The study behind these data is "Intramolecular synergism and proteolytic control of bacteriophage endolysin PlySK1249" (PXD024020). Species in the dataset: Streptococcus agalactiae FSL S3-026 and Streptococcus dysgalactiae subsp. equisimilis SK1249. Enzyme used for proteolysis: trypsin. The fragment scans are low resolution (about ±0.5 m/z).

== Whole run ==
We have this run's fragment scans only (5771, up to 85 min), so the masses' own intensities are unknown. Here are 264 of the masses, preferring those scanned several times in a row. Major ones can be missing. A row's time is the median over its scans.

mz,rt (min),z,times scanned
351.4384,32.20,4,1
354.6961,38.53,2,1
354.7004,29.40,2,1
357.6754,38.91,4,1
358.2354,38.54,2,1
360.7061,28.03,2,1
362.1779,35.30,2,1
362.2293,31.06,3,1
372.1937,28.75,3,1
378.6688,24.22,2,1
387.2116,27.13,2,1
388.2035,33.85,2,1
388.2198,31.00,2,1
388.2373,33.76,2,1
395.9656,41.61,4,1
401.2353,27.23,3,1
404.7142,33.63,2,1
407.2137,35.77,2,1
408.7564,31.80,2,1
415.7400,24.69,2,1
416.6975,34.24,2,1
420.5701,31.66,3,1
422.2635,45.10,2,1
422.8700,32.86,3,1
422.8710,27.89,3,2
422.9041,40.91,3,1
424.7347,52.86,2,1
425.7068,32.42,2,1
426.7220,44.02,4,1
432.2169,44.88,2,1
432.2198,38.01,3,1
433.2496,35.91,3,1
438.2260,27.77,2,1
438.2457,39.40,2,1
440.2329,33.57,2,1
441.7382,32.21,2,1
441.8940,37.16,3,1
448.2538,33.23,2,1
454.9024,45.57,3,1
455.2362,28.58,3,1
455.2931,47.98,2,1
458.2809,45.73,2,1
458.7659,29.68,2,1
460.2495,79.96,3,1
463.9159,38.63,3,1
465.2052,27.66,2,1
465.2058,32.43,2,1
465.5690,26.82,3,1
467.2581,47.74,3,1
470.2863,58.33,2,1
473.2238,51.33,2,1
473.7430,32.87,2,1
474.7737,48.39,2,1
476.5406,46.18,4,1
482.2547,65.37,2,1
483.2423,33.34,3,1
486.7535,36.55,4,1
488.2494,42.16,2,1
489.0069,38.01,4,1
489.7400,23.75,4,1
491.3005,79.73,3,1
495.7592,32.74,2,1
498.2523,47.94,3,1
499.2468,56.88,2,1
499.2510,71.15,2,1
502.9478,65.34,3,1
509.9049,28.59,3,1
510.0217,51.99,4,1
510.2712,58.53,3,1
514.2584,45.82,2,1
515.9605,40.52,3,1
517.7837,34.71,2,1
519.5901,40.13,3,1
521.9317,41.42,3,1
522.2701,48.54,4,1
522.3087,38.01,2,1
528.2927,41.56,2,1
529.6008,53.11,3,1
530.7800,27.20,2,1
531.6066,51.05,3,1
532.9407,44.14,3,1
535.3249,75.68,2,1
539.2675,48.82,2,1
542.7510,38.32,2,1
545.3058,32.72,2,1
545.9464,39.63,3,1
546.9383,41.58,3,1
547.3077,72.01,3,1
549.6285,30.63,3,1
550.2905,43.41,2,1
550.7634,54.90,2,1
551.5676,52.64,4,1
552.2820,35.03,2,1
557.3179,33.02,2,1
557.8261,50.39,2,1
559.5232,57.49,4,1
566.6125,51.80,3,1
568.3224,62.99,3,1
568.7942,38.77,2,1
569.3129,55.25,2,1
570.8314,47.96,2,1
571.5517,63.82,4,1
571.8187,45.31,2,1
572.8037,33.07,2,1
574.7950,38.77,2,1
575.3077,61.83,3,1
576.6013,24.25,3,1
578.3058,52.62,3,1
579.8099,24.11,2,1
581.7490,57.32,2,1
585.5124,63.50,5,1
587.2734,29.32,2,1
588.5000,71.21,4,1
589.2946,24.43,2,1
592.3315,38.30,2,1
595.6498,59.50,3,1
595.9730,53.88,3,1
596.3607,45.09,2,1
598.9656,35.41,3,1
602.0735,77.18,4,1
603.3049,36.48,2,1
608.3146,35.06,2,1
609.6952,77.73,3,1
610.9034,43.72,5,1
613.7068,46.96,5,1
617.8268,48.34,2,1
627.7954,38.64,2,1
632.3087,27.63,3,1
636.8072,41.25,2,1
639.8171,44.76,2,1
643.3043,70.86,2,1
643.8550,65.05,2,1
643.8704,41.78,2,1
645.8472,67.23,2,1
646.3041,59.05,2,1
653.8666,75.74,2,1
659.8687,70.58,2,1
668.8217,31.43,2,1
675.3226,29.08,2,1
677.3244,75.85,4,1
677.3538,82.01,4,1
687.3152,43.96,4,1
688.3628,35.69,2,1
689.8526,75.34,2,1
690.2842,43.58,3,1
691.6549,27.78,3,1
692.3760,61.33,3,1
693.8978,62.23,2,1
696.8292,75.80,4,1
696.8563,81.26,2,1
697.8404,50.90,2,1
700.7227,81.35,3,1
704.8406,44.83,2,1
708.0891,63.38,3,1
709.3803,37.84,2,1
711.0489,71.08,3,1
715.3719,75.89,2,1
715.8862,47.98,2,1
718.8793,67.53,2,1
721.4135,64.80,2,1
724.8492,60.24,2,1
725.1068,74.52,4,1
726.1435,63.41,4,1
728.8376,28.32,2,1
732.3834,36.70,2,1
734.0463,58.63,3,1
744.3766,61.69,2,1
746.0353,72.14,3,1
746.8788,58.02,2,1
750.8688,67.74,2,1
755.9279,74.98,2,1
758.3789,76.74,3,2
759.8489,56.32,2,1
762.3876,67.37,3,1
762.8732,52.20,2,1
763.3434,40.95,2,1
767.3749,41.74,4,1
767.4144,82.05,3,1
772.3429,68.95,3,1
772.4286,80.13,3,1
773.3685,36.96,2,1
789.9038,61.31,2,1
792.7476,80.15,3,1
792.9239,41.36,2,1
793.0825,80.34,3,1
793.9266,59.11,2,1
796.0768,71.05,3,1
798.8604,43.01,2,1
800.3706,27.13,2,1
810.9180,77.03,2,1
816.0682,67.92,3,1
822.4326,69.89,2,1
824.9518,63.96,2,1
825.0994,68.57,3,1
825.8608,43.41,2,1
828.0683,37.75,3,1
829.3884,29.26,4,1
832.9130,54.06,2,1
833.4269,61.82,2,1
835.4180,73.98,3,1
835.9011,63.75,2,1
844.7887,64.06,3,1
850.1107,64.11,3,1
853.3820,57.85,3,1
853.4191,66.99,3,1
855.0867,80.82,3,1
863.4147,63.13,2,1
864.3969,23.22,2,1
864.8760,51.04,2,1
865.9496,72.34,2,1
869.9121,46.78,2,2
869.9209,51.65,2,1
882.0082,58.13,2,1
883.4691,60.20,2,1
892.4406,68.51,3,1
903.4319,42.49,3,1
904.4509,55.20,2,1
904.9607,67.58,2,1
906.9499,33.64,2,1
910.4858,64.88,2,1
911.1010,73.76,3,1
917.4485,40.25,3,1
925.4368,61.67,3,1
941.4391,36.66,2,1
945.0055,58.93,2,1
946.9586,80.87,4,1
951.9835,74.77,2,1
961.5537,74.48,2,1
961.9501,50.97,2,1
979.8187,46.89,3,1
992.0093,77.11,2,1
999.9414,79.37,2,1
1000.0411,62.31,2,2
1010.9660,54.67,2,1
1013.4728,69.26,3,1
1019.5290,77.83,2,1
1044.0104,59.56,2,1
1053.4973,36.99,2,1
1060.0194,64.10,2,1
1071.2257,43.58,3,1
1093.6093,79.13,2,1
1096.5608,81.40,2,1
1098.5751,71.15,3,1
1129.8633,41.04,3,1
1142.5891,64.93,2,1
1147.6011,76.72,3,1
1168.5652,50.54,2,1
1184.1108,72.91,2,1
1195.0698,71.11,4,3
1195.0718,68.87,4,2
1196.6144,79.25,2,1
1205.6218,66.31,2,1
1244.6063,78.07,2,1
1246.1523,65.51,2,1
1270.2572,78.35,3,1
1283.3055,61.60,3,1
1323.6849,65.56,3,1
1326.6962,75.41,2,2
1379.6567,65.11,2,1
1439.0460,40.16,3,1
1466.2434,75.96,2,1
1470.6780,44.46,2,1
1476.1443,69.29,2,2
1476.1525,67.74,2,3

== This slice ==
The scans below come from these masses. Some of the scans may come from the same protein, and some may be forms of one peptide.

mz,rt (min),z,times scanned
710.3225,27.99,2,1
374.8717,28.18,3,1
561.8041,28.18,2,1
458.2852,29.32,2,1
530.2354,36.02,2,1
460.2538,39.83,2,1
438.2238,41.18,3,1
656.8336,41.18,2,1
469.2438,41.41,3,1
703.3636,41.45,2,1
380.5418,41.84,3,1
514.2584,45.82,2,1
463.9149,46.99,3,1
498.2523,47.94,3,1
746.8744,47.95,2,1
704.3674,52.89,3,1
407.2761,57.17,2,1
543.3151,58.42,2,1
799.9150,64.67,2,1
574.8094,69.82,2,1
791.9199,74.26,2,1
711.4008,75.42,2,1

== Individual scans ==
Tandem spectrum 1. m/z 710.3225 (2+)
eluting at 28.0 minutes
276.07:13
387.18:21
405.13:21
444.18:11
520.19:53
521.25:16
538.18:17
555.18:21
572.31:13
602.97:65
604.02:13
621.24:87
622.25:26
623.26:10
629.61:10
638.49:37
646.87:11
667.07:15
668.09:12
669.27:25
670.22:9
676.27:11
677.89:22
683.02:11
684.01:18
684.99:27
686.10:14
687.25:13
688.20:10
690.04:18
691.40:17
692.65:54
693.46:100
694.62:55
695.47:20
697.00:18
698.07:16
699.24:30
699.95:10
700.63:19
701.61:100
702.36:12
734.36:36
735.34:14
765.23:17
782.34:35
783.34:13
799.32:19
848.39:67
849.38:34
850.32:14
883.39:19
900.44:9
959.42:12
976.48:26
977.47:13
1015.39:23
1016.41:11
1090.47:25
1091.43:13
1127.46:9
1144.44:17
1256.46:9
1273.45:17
Assignment: SGANNQNLTDEEK
Match probability: 99%
Protein: Transglutaminase-like domain-containing protein (NCTC8185_01266, A0A8B4RCS7)
Explained peaks:
  701.61 p-18^2+
  621.24 y5
  848.39 y7
  602.97 y10^2+
  520.19 y4
  638.49 y11^2+
  734.36 y6
  782.34 b8-17
  849.38 y7 isotope
  622.25 y5 isotope
  976.48 y8
  669.27 b7-17
  1090.47 y9
  1015.39 b10
  555.18 b6-17
  405.13 y3
  387.18 y3-18
  799.32 b8
  883.39 b9-17
  1273.45 b12
  1144.44 b11
  521.25 y4 isotope
  667.07 y12^2+
  735.34 y6 isotope
  783.34 b8-17 isotope
  572.31 b6
  977.47 y8 isotope
  276.07 y2
  1091.43 y9 isotope
  959.42 y8-17
  444.18 b5
  1016.41 b10 isotope
  670.22 b7-17 isotope
  1256.46 b12-17
  1127.46 b11-17
  900.44 b9

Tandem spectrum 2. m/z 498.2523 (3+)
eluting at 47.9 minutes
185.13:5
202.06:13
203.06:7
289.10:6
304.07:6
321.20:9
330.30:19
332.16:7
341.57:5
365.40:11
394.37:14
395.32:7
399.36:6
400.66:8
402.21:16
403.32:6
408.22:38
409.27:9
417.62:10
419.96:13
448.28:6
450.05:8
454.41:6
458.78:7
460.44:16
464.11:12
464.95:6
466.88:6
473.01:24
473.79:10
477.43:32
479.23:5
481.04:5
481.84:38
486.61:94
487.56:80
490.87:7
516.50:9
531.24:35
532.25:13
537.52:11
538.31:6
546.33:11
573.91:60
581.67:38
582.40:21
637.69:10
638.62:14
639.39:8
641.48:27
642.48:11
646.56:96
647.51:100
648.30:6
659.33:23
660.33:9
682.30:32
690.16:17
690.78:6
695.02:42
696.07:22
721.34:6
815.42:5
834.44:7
Assignment: NSEDKFIQELNR
Match probability: 99%
Protein: Transglutaminase-like domain-containing protein (NCTC8185_01266, A0A8B4RCS7)
Explained peaks:
  646.56 y10^2+
  581.67 y9^2+
  481.84 b8^2+
  531.24 y4
  659.33 y5
  330.30 y5^2+
  690.16 y11^2+
  460.44 y7^2+ or y11^3+
  402.21 y3
  202.06 b2
  532.25 y4 isotope
  546.33 b9^2+
  417.62 b7^2+
  660.33 y5 isotope
  834.44 b7
  721.34 b6
  289.10 y2
  403.32 y3 isotope

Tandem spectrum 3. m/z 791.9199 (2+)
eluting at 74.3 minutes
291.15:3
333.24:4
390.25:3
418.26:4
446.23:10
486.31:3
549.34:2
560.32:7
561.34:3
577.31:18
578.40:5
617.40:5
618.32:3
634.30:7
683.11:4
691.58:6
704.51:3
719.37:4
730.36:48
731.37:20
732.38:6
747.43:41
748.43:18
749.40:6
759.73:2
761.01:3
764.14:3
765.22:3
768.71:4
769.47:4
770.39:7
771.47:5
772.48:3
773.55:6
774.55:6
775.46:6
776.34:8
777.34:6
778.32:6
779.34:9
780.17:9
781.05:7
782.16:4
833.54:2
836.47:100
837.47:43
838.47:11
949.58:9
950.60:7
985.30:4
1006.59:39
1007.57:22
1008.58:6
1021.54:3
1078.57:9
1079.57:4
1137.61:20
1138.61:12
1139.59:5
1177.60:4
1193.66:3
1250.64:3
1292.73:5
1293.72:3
Assignment: AFNIMGIPSYVVSGK
Match probability: 99%
Protein: Transglutaminase-like domain-containing protein (NCTC8185_01266, A0A8B4RCS7)
Explained peaks:
  836.47 y8
  730.36 b7-17
  837.47 y8 isotope
  747.43 b7
  1006.59 y10
  1007.57 y10 isotope
  731.37 b7-17 isotope
  1137.61 y11
  577.31 b5
  748.43 b7 isotope
  1138.61 y11 isotope
  446.23 b4
  949.58 y9
  560.32 b5-17
  634.30 b6
  578.40 b5 isotope
  1292.73 b12
  418.26 a4
  333.24 b3
  291.15 y3
  1193.66 b11
  1293.72 b12 isotope
  390.25 y4
  561.34 b5-17 isotope
  1250.64 y12
  549.34 a5

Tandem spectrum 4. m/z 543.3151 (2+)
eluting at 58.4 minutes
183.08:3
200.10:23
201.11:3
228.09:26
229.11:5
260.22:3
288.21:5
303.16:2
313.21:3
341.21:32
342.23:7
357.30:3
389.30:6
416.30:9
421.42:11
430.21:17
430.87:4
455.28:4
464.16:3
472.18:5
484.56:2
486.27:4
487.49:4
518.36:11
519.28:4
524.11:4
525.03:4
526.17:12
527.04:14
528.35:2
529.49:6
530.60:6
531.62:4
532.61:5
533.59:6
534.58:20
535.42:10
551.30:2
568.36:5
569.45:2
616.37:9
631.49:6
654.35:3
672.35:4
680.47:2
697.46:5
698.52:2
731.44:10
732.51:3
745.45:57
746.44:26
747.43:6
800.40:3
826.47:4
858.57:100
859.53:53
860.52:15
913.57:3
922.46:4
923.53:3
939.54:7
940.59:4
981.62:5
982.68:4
Assignment: NLINLEEIK
Match probability: 99%
Protein: Transglutaminase-like domain-containing protein (NCTC8185_01266, A0A8B4RCS7)
Explained peaks:
  858.57 y7
  745.45 y6
  859.53 y7 isotope
  341.21 b3
  746.44 y6 isotope
  228.09 b2
  200.10 a2
  534.58 p-18^2+
  430.21 y7^2+
  518.36 y4
  939.54 b8
  389.30 y3
  631.49 y5
  568.36 b5
  697.46 b6
  922.46 b8-17
  826.47 b7
  455.28 b4
  519.28 y4 isotope
  940.59 b8 isotope
  260.22 y2
  313.21 a3
  923.53 b8-17 isotope
  551.30 b5-17
  680.47 b6-17
  569.45 b5 isotope
  698.52 b6 isotope

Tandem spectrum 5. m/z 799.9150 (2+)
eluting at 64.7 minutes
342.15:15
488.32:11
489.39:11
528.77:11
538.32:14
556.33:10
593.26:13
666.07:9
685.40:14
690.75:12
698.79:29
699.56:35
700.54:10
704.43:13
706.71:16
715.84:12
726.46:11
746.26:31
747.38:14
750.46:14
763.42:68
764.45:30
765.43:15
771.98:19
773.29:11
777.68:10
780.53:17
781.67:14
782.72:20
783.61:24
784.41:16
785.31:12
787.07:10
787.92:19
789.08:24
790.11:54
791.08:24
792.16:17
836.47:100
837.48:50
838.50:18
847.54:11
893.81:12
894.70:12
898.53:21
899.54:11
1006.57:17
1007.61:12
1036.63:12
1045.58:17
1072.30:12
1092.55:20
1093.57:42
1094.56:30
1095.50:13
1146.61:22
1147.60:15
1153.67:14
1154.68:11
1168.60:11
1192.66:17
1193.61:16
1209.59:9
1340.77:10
Compared with scan 3, this peptide measures about 15.99 Da heavier. Shared peaks include scan 3's y8 and y10. Shifted by that mass: scan 3's b5 to 593.26, b7 to 763.42, b11 to 1209.59, y11 to 1153.67.
Assignment: AFNIM[Oxidation]GIPSYVVSGK
Match probability: 99%
Protein: Transglutaminase-like domain-containing protein (NCTC8185_01266, A0A8B4RCS7)
Explained peaks:
  836.47 y8
  763.42 b7
  837.48 y8 isotope
  1093.57 b10-17
  1094.56 b10-17 isotope
  764.45 b7 isotope
  1092.55 b10-18
  1006.57 y10
  1192.66 b11-17
  1193.61 b11-17 isotope
  1153.67 y11
  593.26 b5
  1007.61 y10 isotope
  1154.68 y11 isotope
  1209.59 b11

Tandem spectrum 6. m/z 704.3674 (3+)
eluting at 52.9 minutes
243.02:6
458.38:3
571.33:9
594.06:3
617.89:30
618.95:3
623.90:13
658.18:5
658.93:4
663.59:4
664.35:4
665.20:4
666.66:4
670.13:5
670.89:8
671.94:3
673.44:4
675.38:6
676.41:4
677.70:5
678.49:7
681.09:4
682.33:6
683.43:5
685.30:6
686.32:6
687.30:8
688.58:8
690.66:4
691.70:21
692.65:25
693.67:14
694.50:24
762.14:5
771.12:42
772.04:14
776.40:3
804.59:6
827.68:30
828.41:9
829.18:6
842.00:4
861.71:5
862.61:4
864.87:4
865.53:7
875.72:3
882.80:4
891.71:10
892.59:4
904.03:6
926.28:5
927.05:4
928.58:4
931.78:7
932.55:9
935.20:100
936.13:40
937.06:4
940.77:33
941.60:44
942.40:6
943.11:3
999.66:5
Assignment: IDTKNRVVEMGWVVYSSK
Match probability: 40%
Competing matches: other - 60%
Protein: Acetyltransferase (ydaF_2, A0AB38VPJ2), if the peptide is right
Explained peaks:
  941.60 y16^2+
  827.68 y14^2+
  692.65 y12^2+
  891.71 y15^2+
  682.33 y6
  999.66 y17^2+
  458.38 b4

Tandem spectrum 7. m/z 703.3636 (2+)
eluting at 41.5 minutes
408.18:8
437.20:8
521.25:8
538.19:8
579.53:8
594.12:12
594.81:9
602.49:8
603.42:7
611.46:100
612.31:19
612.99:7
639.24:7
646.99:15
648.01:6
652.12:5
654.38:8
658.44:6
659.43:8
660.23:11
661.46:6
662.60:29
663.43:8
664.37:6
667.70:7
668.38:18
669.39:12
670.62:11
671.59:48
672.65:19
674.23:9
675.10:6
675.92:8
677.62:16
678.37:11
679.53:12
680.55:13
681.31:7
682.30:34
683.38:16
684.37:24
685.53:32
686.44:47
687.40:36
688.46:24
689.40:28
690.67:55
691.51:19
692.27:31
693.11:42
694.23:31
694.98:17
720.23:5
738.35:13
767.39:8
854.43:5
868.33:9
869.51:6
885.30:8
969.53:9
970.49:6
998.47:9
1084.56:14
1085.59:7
Assignment: IAHDTTVFLM[Oxidation]NK
Match probability: 99%
Protein: Transglutaminase-like domain-containing protein (NCTC8185_01266, A0A8B4RCS7)
Explained peaks:
  611.46 y10^2+
  668.38 y5
  646.99 y11^2+
  1084.56 y9
  738.35 b7
  969.53 y8
  868.33 y7
  998.47 b9
  767.39 y6
  538.19 b5
  521.25 y4
  437.20 b4
  408.18 y3
  885.30 b8
  1085.59 y9 isotope
  639.24 b6
  970.49 y8 isotope
  869.51 y7 isotope

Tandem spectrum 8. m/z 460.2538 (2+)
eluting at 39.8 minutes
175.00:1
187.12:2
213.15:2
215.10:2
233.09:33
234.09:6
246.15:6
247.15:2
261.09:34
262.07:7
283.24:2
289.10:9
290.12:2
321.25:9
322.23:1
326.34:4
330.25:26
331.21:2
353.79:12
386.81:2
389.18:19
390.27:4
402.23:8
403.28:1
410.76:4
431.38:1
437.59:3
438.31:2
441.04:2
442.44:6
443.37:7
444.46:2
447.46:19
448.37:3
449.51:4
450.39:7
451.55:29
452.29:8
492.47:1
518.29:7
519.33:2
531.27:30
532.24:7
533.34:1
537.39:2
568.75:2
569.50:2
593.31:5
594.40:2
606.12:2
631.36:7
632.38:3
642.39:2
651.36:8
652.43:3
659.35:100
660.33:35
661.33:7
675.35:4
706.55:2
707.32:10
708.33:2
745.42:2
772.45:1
Against scan 2, this peptide measures about 573.24 Da lighter. The peaks in common include that scan's y2, y3, y4, y5 and y5^2+. Moved by the same mass: that scan's b7 to 261.09 (b2 here).
Assignment: FIQELNR
Match probability: 99%
Protein: Transglutaminase-like domain-containing protein (NCTC8185_01266, A0A8B4RCS7)
Explained peaks:
  659.35 y5
  660.33 y5 isotope
  261.09 b2
  233.09 a2
  531.27 y4
  451.55 p-18^2+
  330.25 y5^2+
  389.18 b3
  321.25 y5-18^2+
  289.10 y2
  402.23 y3
  631.36 b5
  532.24 y4 isotope
  518.29 b4
  390.27 b3 isotope
  632.38 b5 isotope
  642.39 y5-17
  745.42 b6
  519.33 b4 isotope
  403.28 y3 isotope

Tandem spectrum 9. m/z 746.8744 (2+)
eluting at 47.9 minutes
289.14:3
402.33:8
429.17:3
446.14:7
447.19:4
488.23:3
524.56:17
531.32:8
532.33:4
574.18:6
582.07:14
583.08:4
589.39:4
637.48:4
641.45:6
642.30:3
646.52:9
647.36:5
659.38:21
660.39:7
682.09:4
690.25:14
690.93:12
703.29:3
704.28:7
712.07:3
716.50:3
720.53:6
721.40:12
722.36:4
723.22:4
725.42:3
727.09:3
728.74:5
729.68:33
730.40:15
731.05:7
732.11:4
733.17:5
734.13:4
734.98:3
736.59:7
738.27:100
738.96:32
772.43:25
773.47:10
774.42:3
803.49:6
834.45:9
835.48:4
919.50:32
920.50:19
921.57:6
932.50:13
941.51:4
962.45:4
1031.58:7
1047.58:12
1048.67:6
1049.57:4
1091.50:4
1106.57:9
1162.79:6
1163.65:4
The same neutral mass as scan 2, at another charge and at about the same time. Recurring here: that scan's b7, y2, y3, y4, y5, y9^2+, y10^2+ and y11^2+.
Assignment: NSEDKFIQELNR
Match probability: 99%
Protein: Transglutaminase-like domain-containing protein (NCTC8185_01266, A0A8B4RCS7)
Explained peaks:
  738.27 p-18^2+
  919.50 y7
  772.43 y6
  659.38 y5
  920.50 y7 isotope
  524.56 y8^2+
  690.25 y11^2+
  582.07 y9^2+
  1047.58 y8
  721.40 b6
  773.47 y6 isotope
  834.45 b7
  646.52 y10^2+
  402.33 y3
  531.32 y4
  660.39 y5 isotope
  704.28 b6-17
  446.14 b4
  1048.67 y8 isotope
  641.45 y5-18
  574.18 b5
  1162.79 y9
  835.48 b7 isotope
  722.36 b6 isotope
  1091.50 b9
  962.45 b8
  1163.65 y9 isotope
  703.29 b6-18
  289.14 y2
  429.17 b4-17

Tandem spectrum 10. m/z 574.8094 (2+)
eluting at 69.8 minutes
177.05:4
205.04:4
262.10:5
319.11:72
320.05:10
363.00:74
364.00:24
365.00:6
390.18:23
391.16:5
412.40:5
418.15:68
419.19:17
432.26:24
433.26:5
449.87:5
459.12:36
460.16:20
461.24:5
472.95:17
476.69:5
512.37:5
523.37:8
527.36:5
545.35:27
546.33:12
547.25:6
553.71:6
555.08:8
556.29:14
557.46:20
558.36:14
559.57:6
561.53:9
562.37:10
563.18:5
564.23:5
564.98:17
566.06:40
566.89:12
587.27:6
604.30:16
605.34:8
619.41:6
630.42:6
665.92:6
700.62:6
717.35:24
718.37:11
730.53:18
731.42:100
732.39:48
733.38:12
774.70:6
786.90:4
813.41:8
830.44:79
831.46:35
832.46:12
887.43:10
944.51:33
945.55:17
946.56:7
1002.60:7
Assignment: GFNVWILGDK
Match probability: 99%
Protein: Transglutaminase-like domain-containing protein (NCTC8185_01266, A0A8B4RCS7)
Explained peaks:
  731.42 y6
  830.44 y7
  319.11 y3 or b3
  418.15 b4
  732.39 y6 isotope
  566.06 p-18^2+
  831.46 y7 isotope
  944.51 y8
  545.35 y5
  717.35 b6
  432.26 y4
  390.18 a4
  945.55 y8 isotope
  419.19 b4 isotope
  472.95 y8^2+
  604.30 b5
  718.37 b6 isotope
  887.43 b8
  605.34 b5 isotope
  1002.60 b9
  587.27 b5-17
  433.26 y4 isotope
  262.10 y2
  527.36 y5-18
  205.04 b2
  177.05 a2

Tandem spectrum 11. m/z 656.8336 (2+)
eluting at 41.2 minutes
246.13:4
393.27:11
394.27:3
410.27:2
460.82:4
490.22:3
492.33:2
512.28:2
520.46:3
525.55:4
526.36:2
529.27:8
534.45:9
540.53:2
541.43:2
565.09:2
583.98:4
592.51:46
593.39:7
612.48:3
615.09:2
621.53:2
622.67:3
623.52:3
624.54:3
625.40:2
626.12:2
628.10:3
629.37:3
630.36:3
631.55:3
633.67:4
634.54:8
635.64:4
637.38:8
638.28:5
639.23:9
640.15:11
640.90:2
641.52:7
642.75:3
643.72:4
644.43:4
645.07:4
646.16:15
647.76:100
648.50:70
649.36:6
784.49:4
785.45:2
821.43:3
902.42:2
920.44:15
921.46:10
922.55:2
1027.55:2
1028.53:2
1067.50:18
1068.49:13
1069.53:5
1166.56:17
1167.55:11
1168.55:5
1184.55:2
Assignment: ERNEEYVFVK
Match probability: 99%
Protein: Transglutaminase-like domain-containing protein (NCTC8185_01266, A0A8B4RCS7)
Explained peaks:
  647.76 p-18^2+
  592.51 y9^2+
  1067.50 b8
  1166.56 b9
  920.44 b7
  1068.49 b8 isotope
  393.27 y3
  1167.55 b9 isotope
  640.15 b5-18
  921.46 b7 isotope
  534.45 b8^2+
  637.38 y5-18
  529.27 b4
  784.49 y6
  246.13 y2
  821.43 b6
  394.27 y3 isotope
  1027.55 y8
  902.42 b7-18
  785.45 y6 isotope
  492.33 y4
  512.28 b4-17

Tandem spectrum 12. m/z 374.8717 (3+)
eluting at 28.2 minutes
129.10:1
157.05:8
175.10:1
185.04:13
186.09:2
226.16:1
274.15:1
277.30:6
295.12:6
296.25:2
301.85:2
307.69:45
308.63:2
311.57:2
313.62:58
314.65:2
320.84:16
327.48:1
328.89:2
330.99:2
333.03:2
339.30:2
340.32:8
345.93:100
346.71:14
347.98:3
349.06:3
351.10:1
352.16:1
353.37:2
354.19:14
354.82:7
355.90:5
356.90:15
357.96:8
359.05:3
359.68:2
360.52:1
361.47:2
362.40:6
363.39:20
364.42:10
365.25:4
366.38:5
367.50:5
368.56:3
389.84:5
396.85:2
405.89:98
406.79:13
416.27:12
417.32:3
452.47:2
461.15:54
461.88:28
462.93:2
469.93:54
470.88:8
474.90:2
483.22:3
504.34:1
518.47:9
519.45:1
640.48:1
Assignment: SPQGISHAAVR
Match probability: 99%
Protein: Transglutaminase-like domain-containing protein (NCTC8185_01266, A0A8B4RCS7)
Explained peaks:
  405.89 y8^2+
  313.62 y9^3+
  469.93 y9^2+
  320.84 y6^2+
  354.19 b7^2+
  185.04 b2
  416.27 y4
  518.47 y10^2+
  295.12 b3-18
  389.84 b8^2+
  417.32 y4 isotope
  483.22 b5

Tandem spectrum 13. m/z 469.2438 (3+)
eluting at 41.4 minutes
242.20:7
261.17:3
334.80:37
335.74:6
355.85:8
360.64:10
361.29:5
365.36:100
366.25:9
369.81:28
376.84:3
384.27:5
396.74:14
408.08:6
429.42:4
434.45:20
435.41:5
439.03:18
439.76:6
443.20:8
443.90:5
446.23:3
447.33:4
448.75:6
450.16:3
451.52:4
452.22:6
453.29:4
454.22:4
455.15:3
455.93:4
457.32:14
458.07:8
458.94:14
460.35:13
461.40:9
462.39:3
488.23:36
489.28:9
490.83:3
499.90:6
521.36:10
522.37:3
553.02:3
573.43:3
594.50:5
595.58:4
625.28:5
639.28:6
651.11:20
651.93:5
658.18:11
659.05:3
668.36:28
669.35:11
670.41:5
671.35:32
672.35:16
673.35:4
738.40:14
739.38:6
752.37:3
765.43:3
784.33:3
Same neutral mass as scan 7, at another charge and at about the same time. The peaks in common include scan 7's b6, b7, y4 and y5.
Assignment: IAHDTTVFLM[Oxidation]NK
Match probability: 99%
Protein: Transglutaminase-like domain-containing protein (NCTC8185_01266, A0A8B4RCS7)
Explained peaks:
  334.80 y5^2+
  668.36 y5
  369.81 b7^2+
  434.45 b8-18^2+ or y7^2+
  738.40 b7
  669.35 y5 isotope
  521.36 y4
  443.20 b8^2+
  639.28 b6
  739.38 b7 isotope
  522.37 y4 isotope

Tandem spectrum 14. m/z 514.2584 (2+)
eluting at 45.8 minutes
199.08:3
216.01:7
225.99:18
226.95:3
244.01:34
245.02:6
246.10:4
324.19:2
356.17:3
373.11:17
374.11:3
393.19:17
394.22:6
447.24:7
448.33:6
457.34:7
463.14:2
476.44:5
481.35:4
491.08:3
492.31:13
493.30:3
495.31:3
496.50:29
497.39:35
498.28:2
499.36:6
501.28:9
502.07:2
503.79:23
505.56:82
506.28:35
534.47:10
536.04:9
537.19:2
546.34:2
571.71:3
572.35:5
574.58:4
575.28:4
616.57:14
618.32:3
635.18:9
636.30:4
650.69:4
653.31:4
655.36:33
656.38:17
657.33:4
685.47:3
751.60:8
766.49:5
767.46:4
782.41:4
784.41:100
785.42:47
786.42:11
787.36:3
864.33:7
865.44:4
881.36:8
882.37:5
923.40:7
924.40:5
Compared with scan 11, the neutral mass is about 285.15 Da lighter. Shared peaks include that scan's y2, y3, y4 and y6. Moved by the same mass: scan 11's b4 to 244.01 (b2 here), b6 to 536.04 (b4 here), b7 to 635.18 (b5 here), b8 to 782.41 (b6 here), b9 to 881.36 (b7 here).
Assignment: NEEYVFVK
Match probability: 99%
Protein: Transglutaminase-like domain-containing protein (NCTC8185_01266, A0A8B4RCS7)
Explained peaks:
  784.41 y6
  505.56 p-18^2+
  785.42 y6 isotope
  244.01 b2
  655.36 y5
  225.99 b2-18
  373.11 b3
  393.19 y3
  656.38 y5 isotope
  492.31 y4
  635.18 b5
  536.04 b4
  881.36 b7
  216.01 a2
  864.33 b7-17
  394.22 y3 isotope
  882.37 b7 isotope
  865.44 b7-17 isotope
  782.41 b6
  246.10 y2
  636.30 b5 isotope
  493.30 y4 isotope
  374.11 b3 isotope
  356.17 b3-17
  537.19 b4 isotope

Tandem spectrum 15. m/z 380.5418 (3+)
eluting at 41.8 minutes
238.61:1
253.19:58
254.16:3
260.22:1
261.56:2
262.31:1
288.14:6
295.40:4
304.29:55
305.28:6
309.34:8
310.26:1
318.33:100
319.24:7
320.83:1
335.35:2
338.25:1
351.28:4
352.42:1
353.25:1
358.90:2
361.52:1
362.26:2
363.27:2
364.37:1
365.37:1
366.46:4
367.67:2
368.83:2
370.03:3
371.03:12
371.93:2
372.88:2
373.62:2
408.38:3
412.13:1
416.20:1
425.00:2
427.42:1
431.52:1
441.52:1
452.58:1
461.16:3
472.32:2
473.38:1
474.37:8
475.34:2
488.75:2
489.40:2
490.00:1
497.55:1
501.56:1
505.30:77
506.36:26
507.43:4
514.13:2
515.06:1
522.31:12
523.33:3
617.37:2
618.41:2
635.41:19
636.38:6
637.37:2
Assignment: YKTEIPNFK
Match probability: 99%
Protein: Transglutaminase-like domain-containing protein (NCTC8185_01266, A0A8B4RCS7)
Explained peaks:
  318.33 b5^2+
  505.30 y4
  253.19 y4^2+
  506.36 y4 isotope
  635.41 b5
  522.31 b4
  636.38 b5 isotope
  408.38 y3
  523.33 b4 isotope

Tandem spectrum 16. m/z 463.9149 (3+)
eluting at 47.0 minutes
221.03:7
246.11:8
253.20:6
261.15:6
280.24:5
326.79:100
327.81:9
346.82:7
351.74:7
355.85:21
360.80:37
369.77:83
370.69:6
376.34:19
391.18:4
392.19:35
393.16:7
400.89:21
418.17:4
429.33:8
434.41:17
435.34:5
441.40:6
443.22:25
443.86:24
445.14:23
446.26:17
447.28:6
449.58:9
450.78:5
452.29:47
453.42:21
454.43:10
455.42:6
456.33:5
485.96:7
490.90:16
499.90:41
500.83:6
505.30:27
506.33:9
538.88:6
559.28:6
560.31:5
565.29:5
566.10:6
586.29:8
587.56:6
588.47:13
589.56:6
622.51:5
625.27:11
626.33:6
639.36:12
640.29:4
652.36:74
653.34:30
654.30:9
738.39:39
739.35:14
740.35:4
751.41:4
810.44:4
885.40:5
Against scan 13, the neutral mass is about 15.99 Da lighter. The peaks in common include that scan's b6, b7, b7^2+ and b8^2+. Shifted by that mass, divided by the ion's charge: that scan's y4 to 505.30, y5 to 652.36, y5^2+ to 326.79.
Assignment: IAHDTTVFLMNK
Match probability: 99%
Protein: Transglutaminase-like domain-containing protein (NCTC8185_01266, A0A8B4RCS7)
Explained peaks:
  326.79 y5^2+
  369.77 b7^2+
  652.36 y5
  499.90 b9^2+
  738.39 b7
  360.80 b7-18^2+
  392.19 y3
  653.34 y5 isotope
  505.30 y4
  443.22 b8^2+
  376.34 y6^2+
  434.41 b8-18^2+
  490.90 b9-18^2+
  739.35 b7 isotope
  639.36 b6
  506.33 y4 isotope
  393.16 y3 isotope
  261.15 y2
  253.20 y4^2+
  622.51 b11^2+
  565.29 b10^2+
  885.40 b8
  640.29 b6 isotope
  751.41 y6

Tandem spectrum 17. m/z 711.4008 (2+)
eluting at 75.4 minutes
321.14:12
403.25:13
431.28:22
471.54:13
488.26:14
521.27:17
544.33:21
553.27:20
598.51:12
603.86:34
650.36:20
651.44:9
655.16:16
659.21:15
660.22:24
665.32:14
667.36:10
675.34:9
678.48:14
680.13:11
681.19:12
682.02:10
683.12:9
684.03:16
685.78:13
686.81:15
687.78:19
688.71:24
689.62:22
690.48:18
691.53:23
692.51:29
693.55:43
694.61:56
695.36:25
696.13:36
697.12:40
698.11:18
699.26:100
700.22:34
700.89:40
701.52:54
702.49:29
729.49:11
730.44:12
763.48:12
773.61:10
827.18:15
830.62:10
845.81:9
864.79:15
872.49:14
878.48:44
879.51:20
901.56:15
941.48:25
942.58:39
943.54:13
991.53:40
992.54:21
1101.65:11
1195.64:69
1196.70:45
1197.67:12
Assignment: LIGFIDLESLSSK
Match probability: 99%
Protein: Quaternary amine transport ATP-binding protein (AX245_02420, A0A0E1EFG6)
Explained peaks:
  1195.64 y11
  1196.70 y11 isotope
  878.48 y8
  991.53 y9
  431.28 b4
  992.54 y9 isotope
  544.33 b5
  650.36 y6
  879.51 y8 isotope
  521.27 y5
  901.56 b8
  403.25 a4
  321.14 y3
  598.51 y11^2+
  763.48 y7
  1101.65 b10
  651.44 y6 isotope

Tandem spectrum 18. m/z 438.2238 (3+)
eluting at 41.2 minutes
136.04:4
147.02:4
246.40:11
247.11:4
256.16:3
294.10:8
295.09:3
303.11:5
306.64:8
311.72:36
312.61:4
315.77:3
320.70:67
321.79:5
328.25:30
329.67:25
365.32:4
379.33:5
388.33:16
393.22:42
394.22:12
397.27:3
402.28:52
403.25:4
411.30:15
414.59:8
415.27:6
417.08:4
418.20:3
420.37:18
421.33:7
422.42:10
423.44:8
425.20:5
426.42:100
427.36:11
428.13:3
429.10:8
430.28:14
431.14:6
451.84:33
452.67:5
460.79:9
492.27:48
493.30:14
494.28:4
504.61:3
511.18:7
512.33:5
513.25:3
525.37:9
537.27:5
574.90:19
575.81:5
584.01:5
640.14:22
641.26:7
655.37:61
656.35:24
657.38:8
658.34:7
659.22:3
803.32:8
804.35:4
Relative to scan 14, the neutral mass is about 285.15 Da heavier. Shared peaks include scan 14's y3, y4 and y5.
Assignment: ERNEEYVFVK
Match probability: 99%
Protein: Transglutaminase-like domain-containing protein (NCTC8185_01266, A0A8B4RCS7)
Explained peaks:
  320.70 b5-18^2+
  655.37 y5
  402.28 b6-18^2+
  492.27 y4
  393.22 y3
  451.84 b7-18^2+
  328.25 y5^2+
  329.67 b5^2+
  656.35 y5 isotope
  574.90 b9-18^2+
  411.30 b6^2+
  493.30 y4 isotope
  394.22 y3 isotope
  460.79 b7^2+
  525.37 b8-18^2+
  803.32 b6-18
  511.18 b4-18
  147.02 y1
  136.04 imm(Y)

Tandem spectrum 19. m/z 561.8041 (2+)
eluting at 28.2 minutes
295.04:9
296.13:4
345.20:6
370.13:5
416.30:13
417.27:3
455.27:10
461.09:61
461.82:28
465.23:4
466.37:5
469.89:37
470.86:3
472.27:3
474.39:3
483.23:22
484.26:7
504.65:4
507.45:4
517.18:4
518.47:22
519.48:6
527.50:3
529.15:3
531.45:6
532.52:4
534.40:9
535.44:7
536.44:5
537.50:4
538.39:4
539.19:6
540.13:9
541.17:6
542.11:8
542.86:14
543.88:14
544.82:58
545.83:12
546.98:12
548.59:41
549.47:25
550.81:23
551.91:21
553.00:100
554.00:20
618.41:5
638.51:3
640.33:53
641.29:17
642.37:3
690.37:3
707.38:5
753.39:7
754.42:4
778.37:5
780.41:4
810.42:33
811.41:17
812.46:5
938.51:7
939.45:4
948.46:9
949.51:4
Same neutral mass as scan 12, at another charge and at about the same time. Recurring here: scan 12's b5, y4, y9^2+ and y10^2+.
Assignment: SPQGISHAAVR
Match probability: 99%
Protein: Transglutaminase-like domain-containing protein (NCTC8185_01266, A0A8B4RCS7)
Explained peaks:
  553.00 p-18^2+
  640.33 y6
  469.89 y9^2+
  810.42 y8
  518.47 y10^2+
  483.23 b5
  811.41 y8 isotope
  641.29 y6 isotope
  416.30 y4
  455.27 a5
  948.46 b10
  295.04 b3-18
  753.39 y7
  484.26 b5 isotope
  938.51 y9
  345.20 y3
  370.13 b4
  778.37 b8
  707.38 b7
  465.23 b5-18
  949.51 b10 isotope
  754.42 y7 isotope
  939.45 y9 isotope
  690.37 b7-17
  417.27 y4 isotope

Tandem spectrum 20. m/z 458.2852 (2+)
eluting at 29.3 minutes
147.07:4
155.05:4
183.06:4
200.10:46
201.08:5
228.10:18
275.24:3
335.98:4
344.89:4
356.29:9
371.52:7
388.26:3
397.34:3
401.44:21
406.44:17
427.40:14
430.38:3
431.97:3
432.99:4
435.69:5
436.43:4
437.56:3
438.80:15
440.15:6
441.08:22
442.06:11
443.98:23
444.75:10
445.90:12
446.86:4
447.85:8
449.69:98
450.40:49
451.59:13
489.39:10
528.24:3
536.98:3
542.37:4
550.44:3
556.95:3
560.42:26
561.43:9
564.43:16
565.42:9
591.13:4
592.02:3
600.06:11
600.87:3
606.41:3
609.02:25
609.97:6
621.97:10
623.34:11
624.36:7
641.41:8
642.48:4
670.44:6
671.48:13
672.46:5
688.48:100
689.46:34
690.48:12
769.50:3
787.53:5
Assignment: NIQATLKK
Match probability: 99%
Protein: Transglutaminase-like domain-containing protein (NCTC8185_01266, A0A8B4RCS7)
Explained peaks:
  688.48 y6
  449.69 p-18^2+
  200.10 a2
  689.46 y6 isotope
  560.42 y5
  401.44 y7^2+
  228.10 b2
  427.40 b4
  671.48 y6-17
  623.34 b6-18
  489.39 y4
  356.29 b3
  561.43 y5 isotope
  641.41 b6
  670.44 y6-18
  672.46 y6-17 isotope
  542.37 y5-18
  147.07 y1
  642.48 b6 isotope
  275.24 y2
  388.26 y3
  769.50 b7
  528.24 b5

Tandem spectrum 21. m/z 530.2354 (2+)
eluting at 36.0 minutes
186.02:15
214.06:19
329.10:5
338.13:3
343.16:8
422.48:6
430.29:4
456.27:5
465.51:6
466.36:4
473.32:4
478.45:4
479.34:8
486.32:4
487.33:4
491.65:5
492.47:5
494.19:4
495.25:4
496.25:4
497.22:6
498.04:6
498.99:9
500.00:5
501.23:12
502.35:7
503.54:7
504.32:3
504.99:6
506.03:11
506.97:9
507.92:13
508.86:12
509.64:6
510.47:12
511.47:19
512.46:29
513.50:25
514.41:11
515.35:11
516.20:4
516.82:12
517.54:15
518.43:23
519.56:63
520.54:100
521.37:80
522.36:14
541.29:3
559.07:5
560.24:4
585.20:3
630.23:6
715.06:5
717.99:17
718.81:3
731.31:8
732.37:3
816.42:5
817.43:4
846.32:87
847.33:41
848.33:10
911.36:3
Assignment: NVDTEYYR
Match probability: 65%
Competing matches: other - 35%
Protein: Transglutaminase-like domain-containing protein (NCTC8185_01266, A0A8B4RCS7), if the peptide is right
Explained peaks:
  846.32 y6
  847.33 y6 isotope
  214.06 b2
  186.02 a2
  501.23 y3
  731.31 y5
  630.23 y4
  559.07 b5
  329.10 b3
  430.29 b4
  732.37 y5 isotope
  541.29 b5-18
  338.13 y2

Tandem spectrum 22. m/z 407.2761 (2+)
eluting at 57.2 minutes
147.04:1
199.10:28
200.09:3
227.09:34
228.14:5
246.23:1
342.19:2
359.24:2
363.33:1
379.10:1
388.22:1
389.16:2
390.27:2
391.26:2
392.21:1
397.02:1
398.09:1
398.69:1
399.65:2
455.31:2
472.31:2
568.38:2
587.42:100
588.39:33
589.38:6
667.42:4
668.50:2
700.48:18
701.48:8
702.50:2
Assignment: ILDLIVK
Match probability: 99%
Protein: Transglutaminase-like domain-containing protein (NCTC8185_01266, A0A8B4RCS7)
Explained peaks:
  587.42 y5
  227.09 b2
  588.39 y5 isotope
  199.10 a2
  700.48 y6
  701.48 y6 isotope
  667.42 b6
  472.31 y4
  668.50 b6 isotope
  359.24 y3
  568.38 b5

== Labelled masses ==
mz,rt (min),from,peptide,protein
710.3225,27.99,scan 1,SGANNQNLTDEEK,Transglutaminase-like domain-containing protein (A0A8B4RCS7)
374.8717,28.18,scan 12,SPQGISHAAVR,Transglutaminase-like domain-containing protein (A0A8B4RCS7)
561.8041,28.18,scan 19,SPQGISHAAVR,Transglutaminase-like domain-containing protein (A0A8B4RCS7)
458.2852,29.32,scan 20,NIQATLKK,Transglutaminase-like domain-containing protein (A0A8B4RCS7)
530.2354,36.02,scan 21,NVDTEYYR (uncertain),"Transglutaminase-like domain-containing protein (A0A8B4RCS7), if the peptide is right"
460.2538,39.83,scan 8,FIQELNR,Transglutaminase-like domain-containing protein (A0A8B4RCS7)
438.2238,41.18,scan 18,ERNEEYVFVK,Transglutaminase-like domain-containing protein (A0A8B4RCS7)
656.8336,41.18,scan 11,ERNEEYVFVK,Transglutaminase-like domain-containing protein (A0A8B4RCS7)
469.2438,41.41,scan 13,IAHDTTVFLM[Oxidation]NK,Transglutaminase-like domain-containing protein (A0A8B4RCS7)
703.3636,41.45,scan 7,IAHDTTVFLM[Oxidation]NK,Transglutaminase-like domain-containing protein (A0A8B4RCS7)
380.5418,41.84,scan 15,YKTEIPNFK,Transglutaminase-like domain-containing protein (A0A8B4RCS7)
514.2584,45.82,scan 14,NEEYVFVK,Transglutaminase-like domain-containing protein (A0A8B4RCS7)
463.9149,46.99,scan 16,IAHDTTVFLMNK,Transglutaminase-like domain-containing protein (A0A8B4RCS7)
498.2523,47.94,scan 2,NSEDKFIQELNR,Transglutaminase-like domain-containing protein (A0A8B4RCS7)
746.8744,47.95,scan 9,NSEDKFIQELNR,Transglutaminase-like domain-containing protein (A0A8B4RCS7)
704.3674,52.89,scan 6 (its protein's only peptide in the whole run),IDTKNRVVEMGWVVYSSK (only a guess),"Acetyltransferase (A0AB38VPJ2), if the peptide is right (rests on one peptide)"
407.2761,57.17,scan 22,ILDLIVK,Transglutaminase-like domain-containing protein (A0A8B4RCS7)
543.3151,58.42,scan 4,NLINLEEIK,Transglutaminase-like domain-containing protein (A0A8B4RCS7)
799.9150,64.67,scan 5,AFNIM[Oxidation]GIPSYVVSGK,Transglutaminase-like domain-containing protein (A0A8B4RCS7)
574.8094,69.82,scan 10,GFNVWILGDK,Transglutaminase-like domain-containing protein (A0A8B4RCS7)
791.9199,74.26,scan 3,AFNIMGIPSYVVSGK,Transglutaminase-like domain-containing protein (A0A8B4RCS7)
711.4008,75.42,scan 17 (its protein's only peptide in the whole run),LIGFIDLESLSSK,Quaternary amine transport ATP-binding protein (A0A0E1EFG6) (rests on one peptide)

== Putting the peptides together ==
- Scans 1, 2, 3, 4, 5, 7, 8, 9, 10, 11, 12, 13, 14, 15, 16, 18, 19, 20 and 22: 13 peptides of Transglutaminase-like domain-containing protein (NCTC8185_01266, A0A8B4RCS7). These scans cover residues 51-81, 86-112, 117-128, 235-254 and 309-334 of its 623 residues. Scan 21 may belong here too.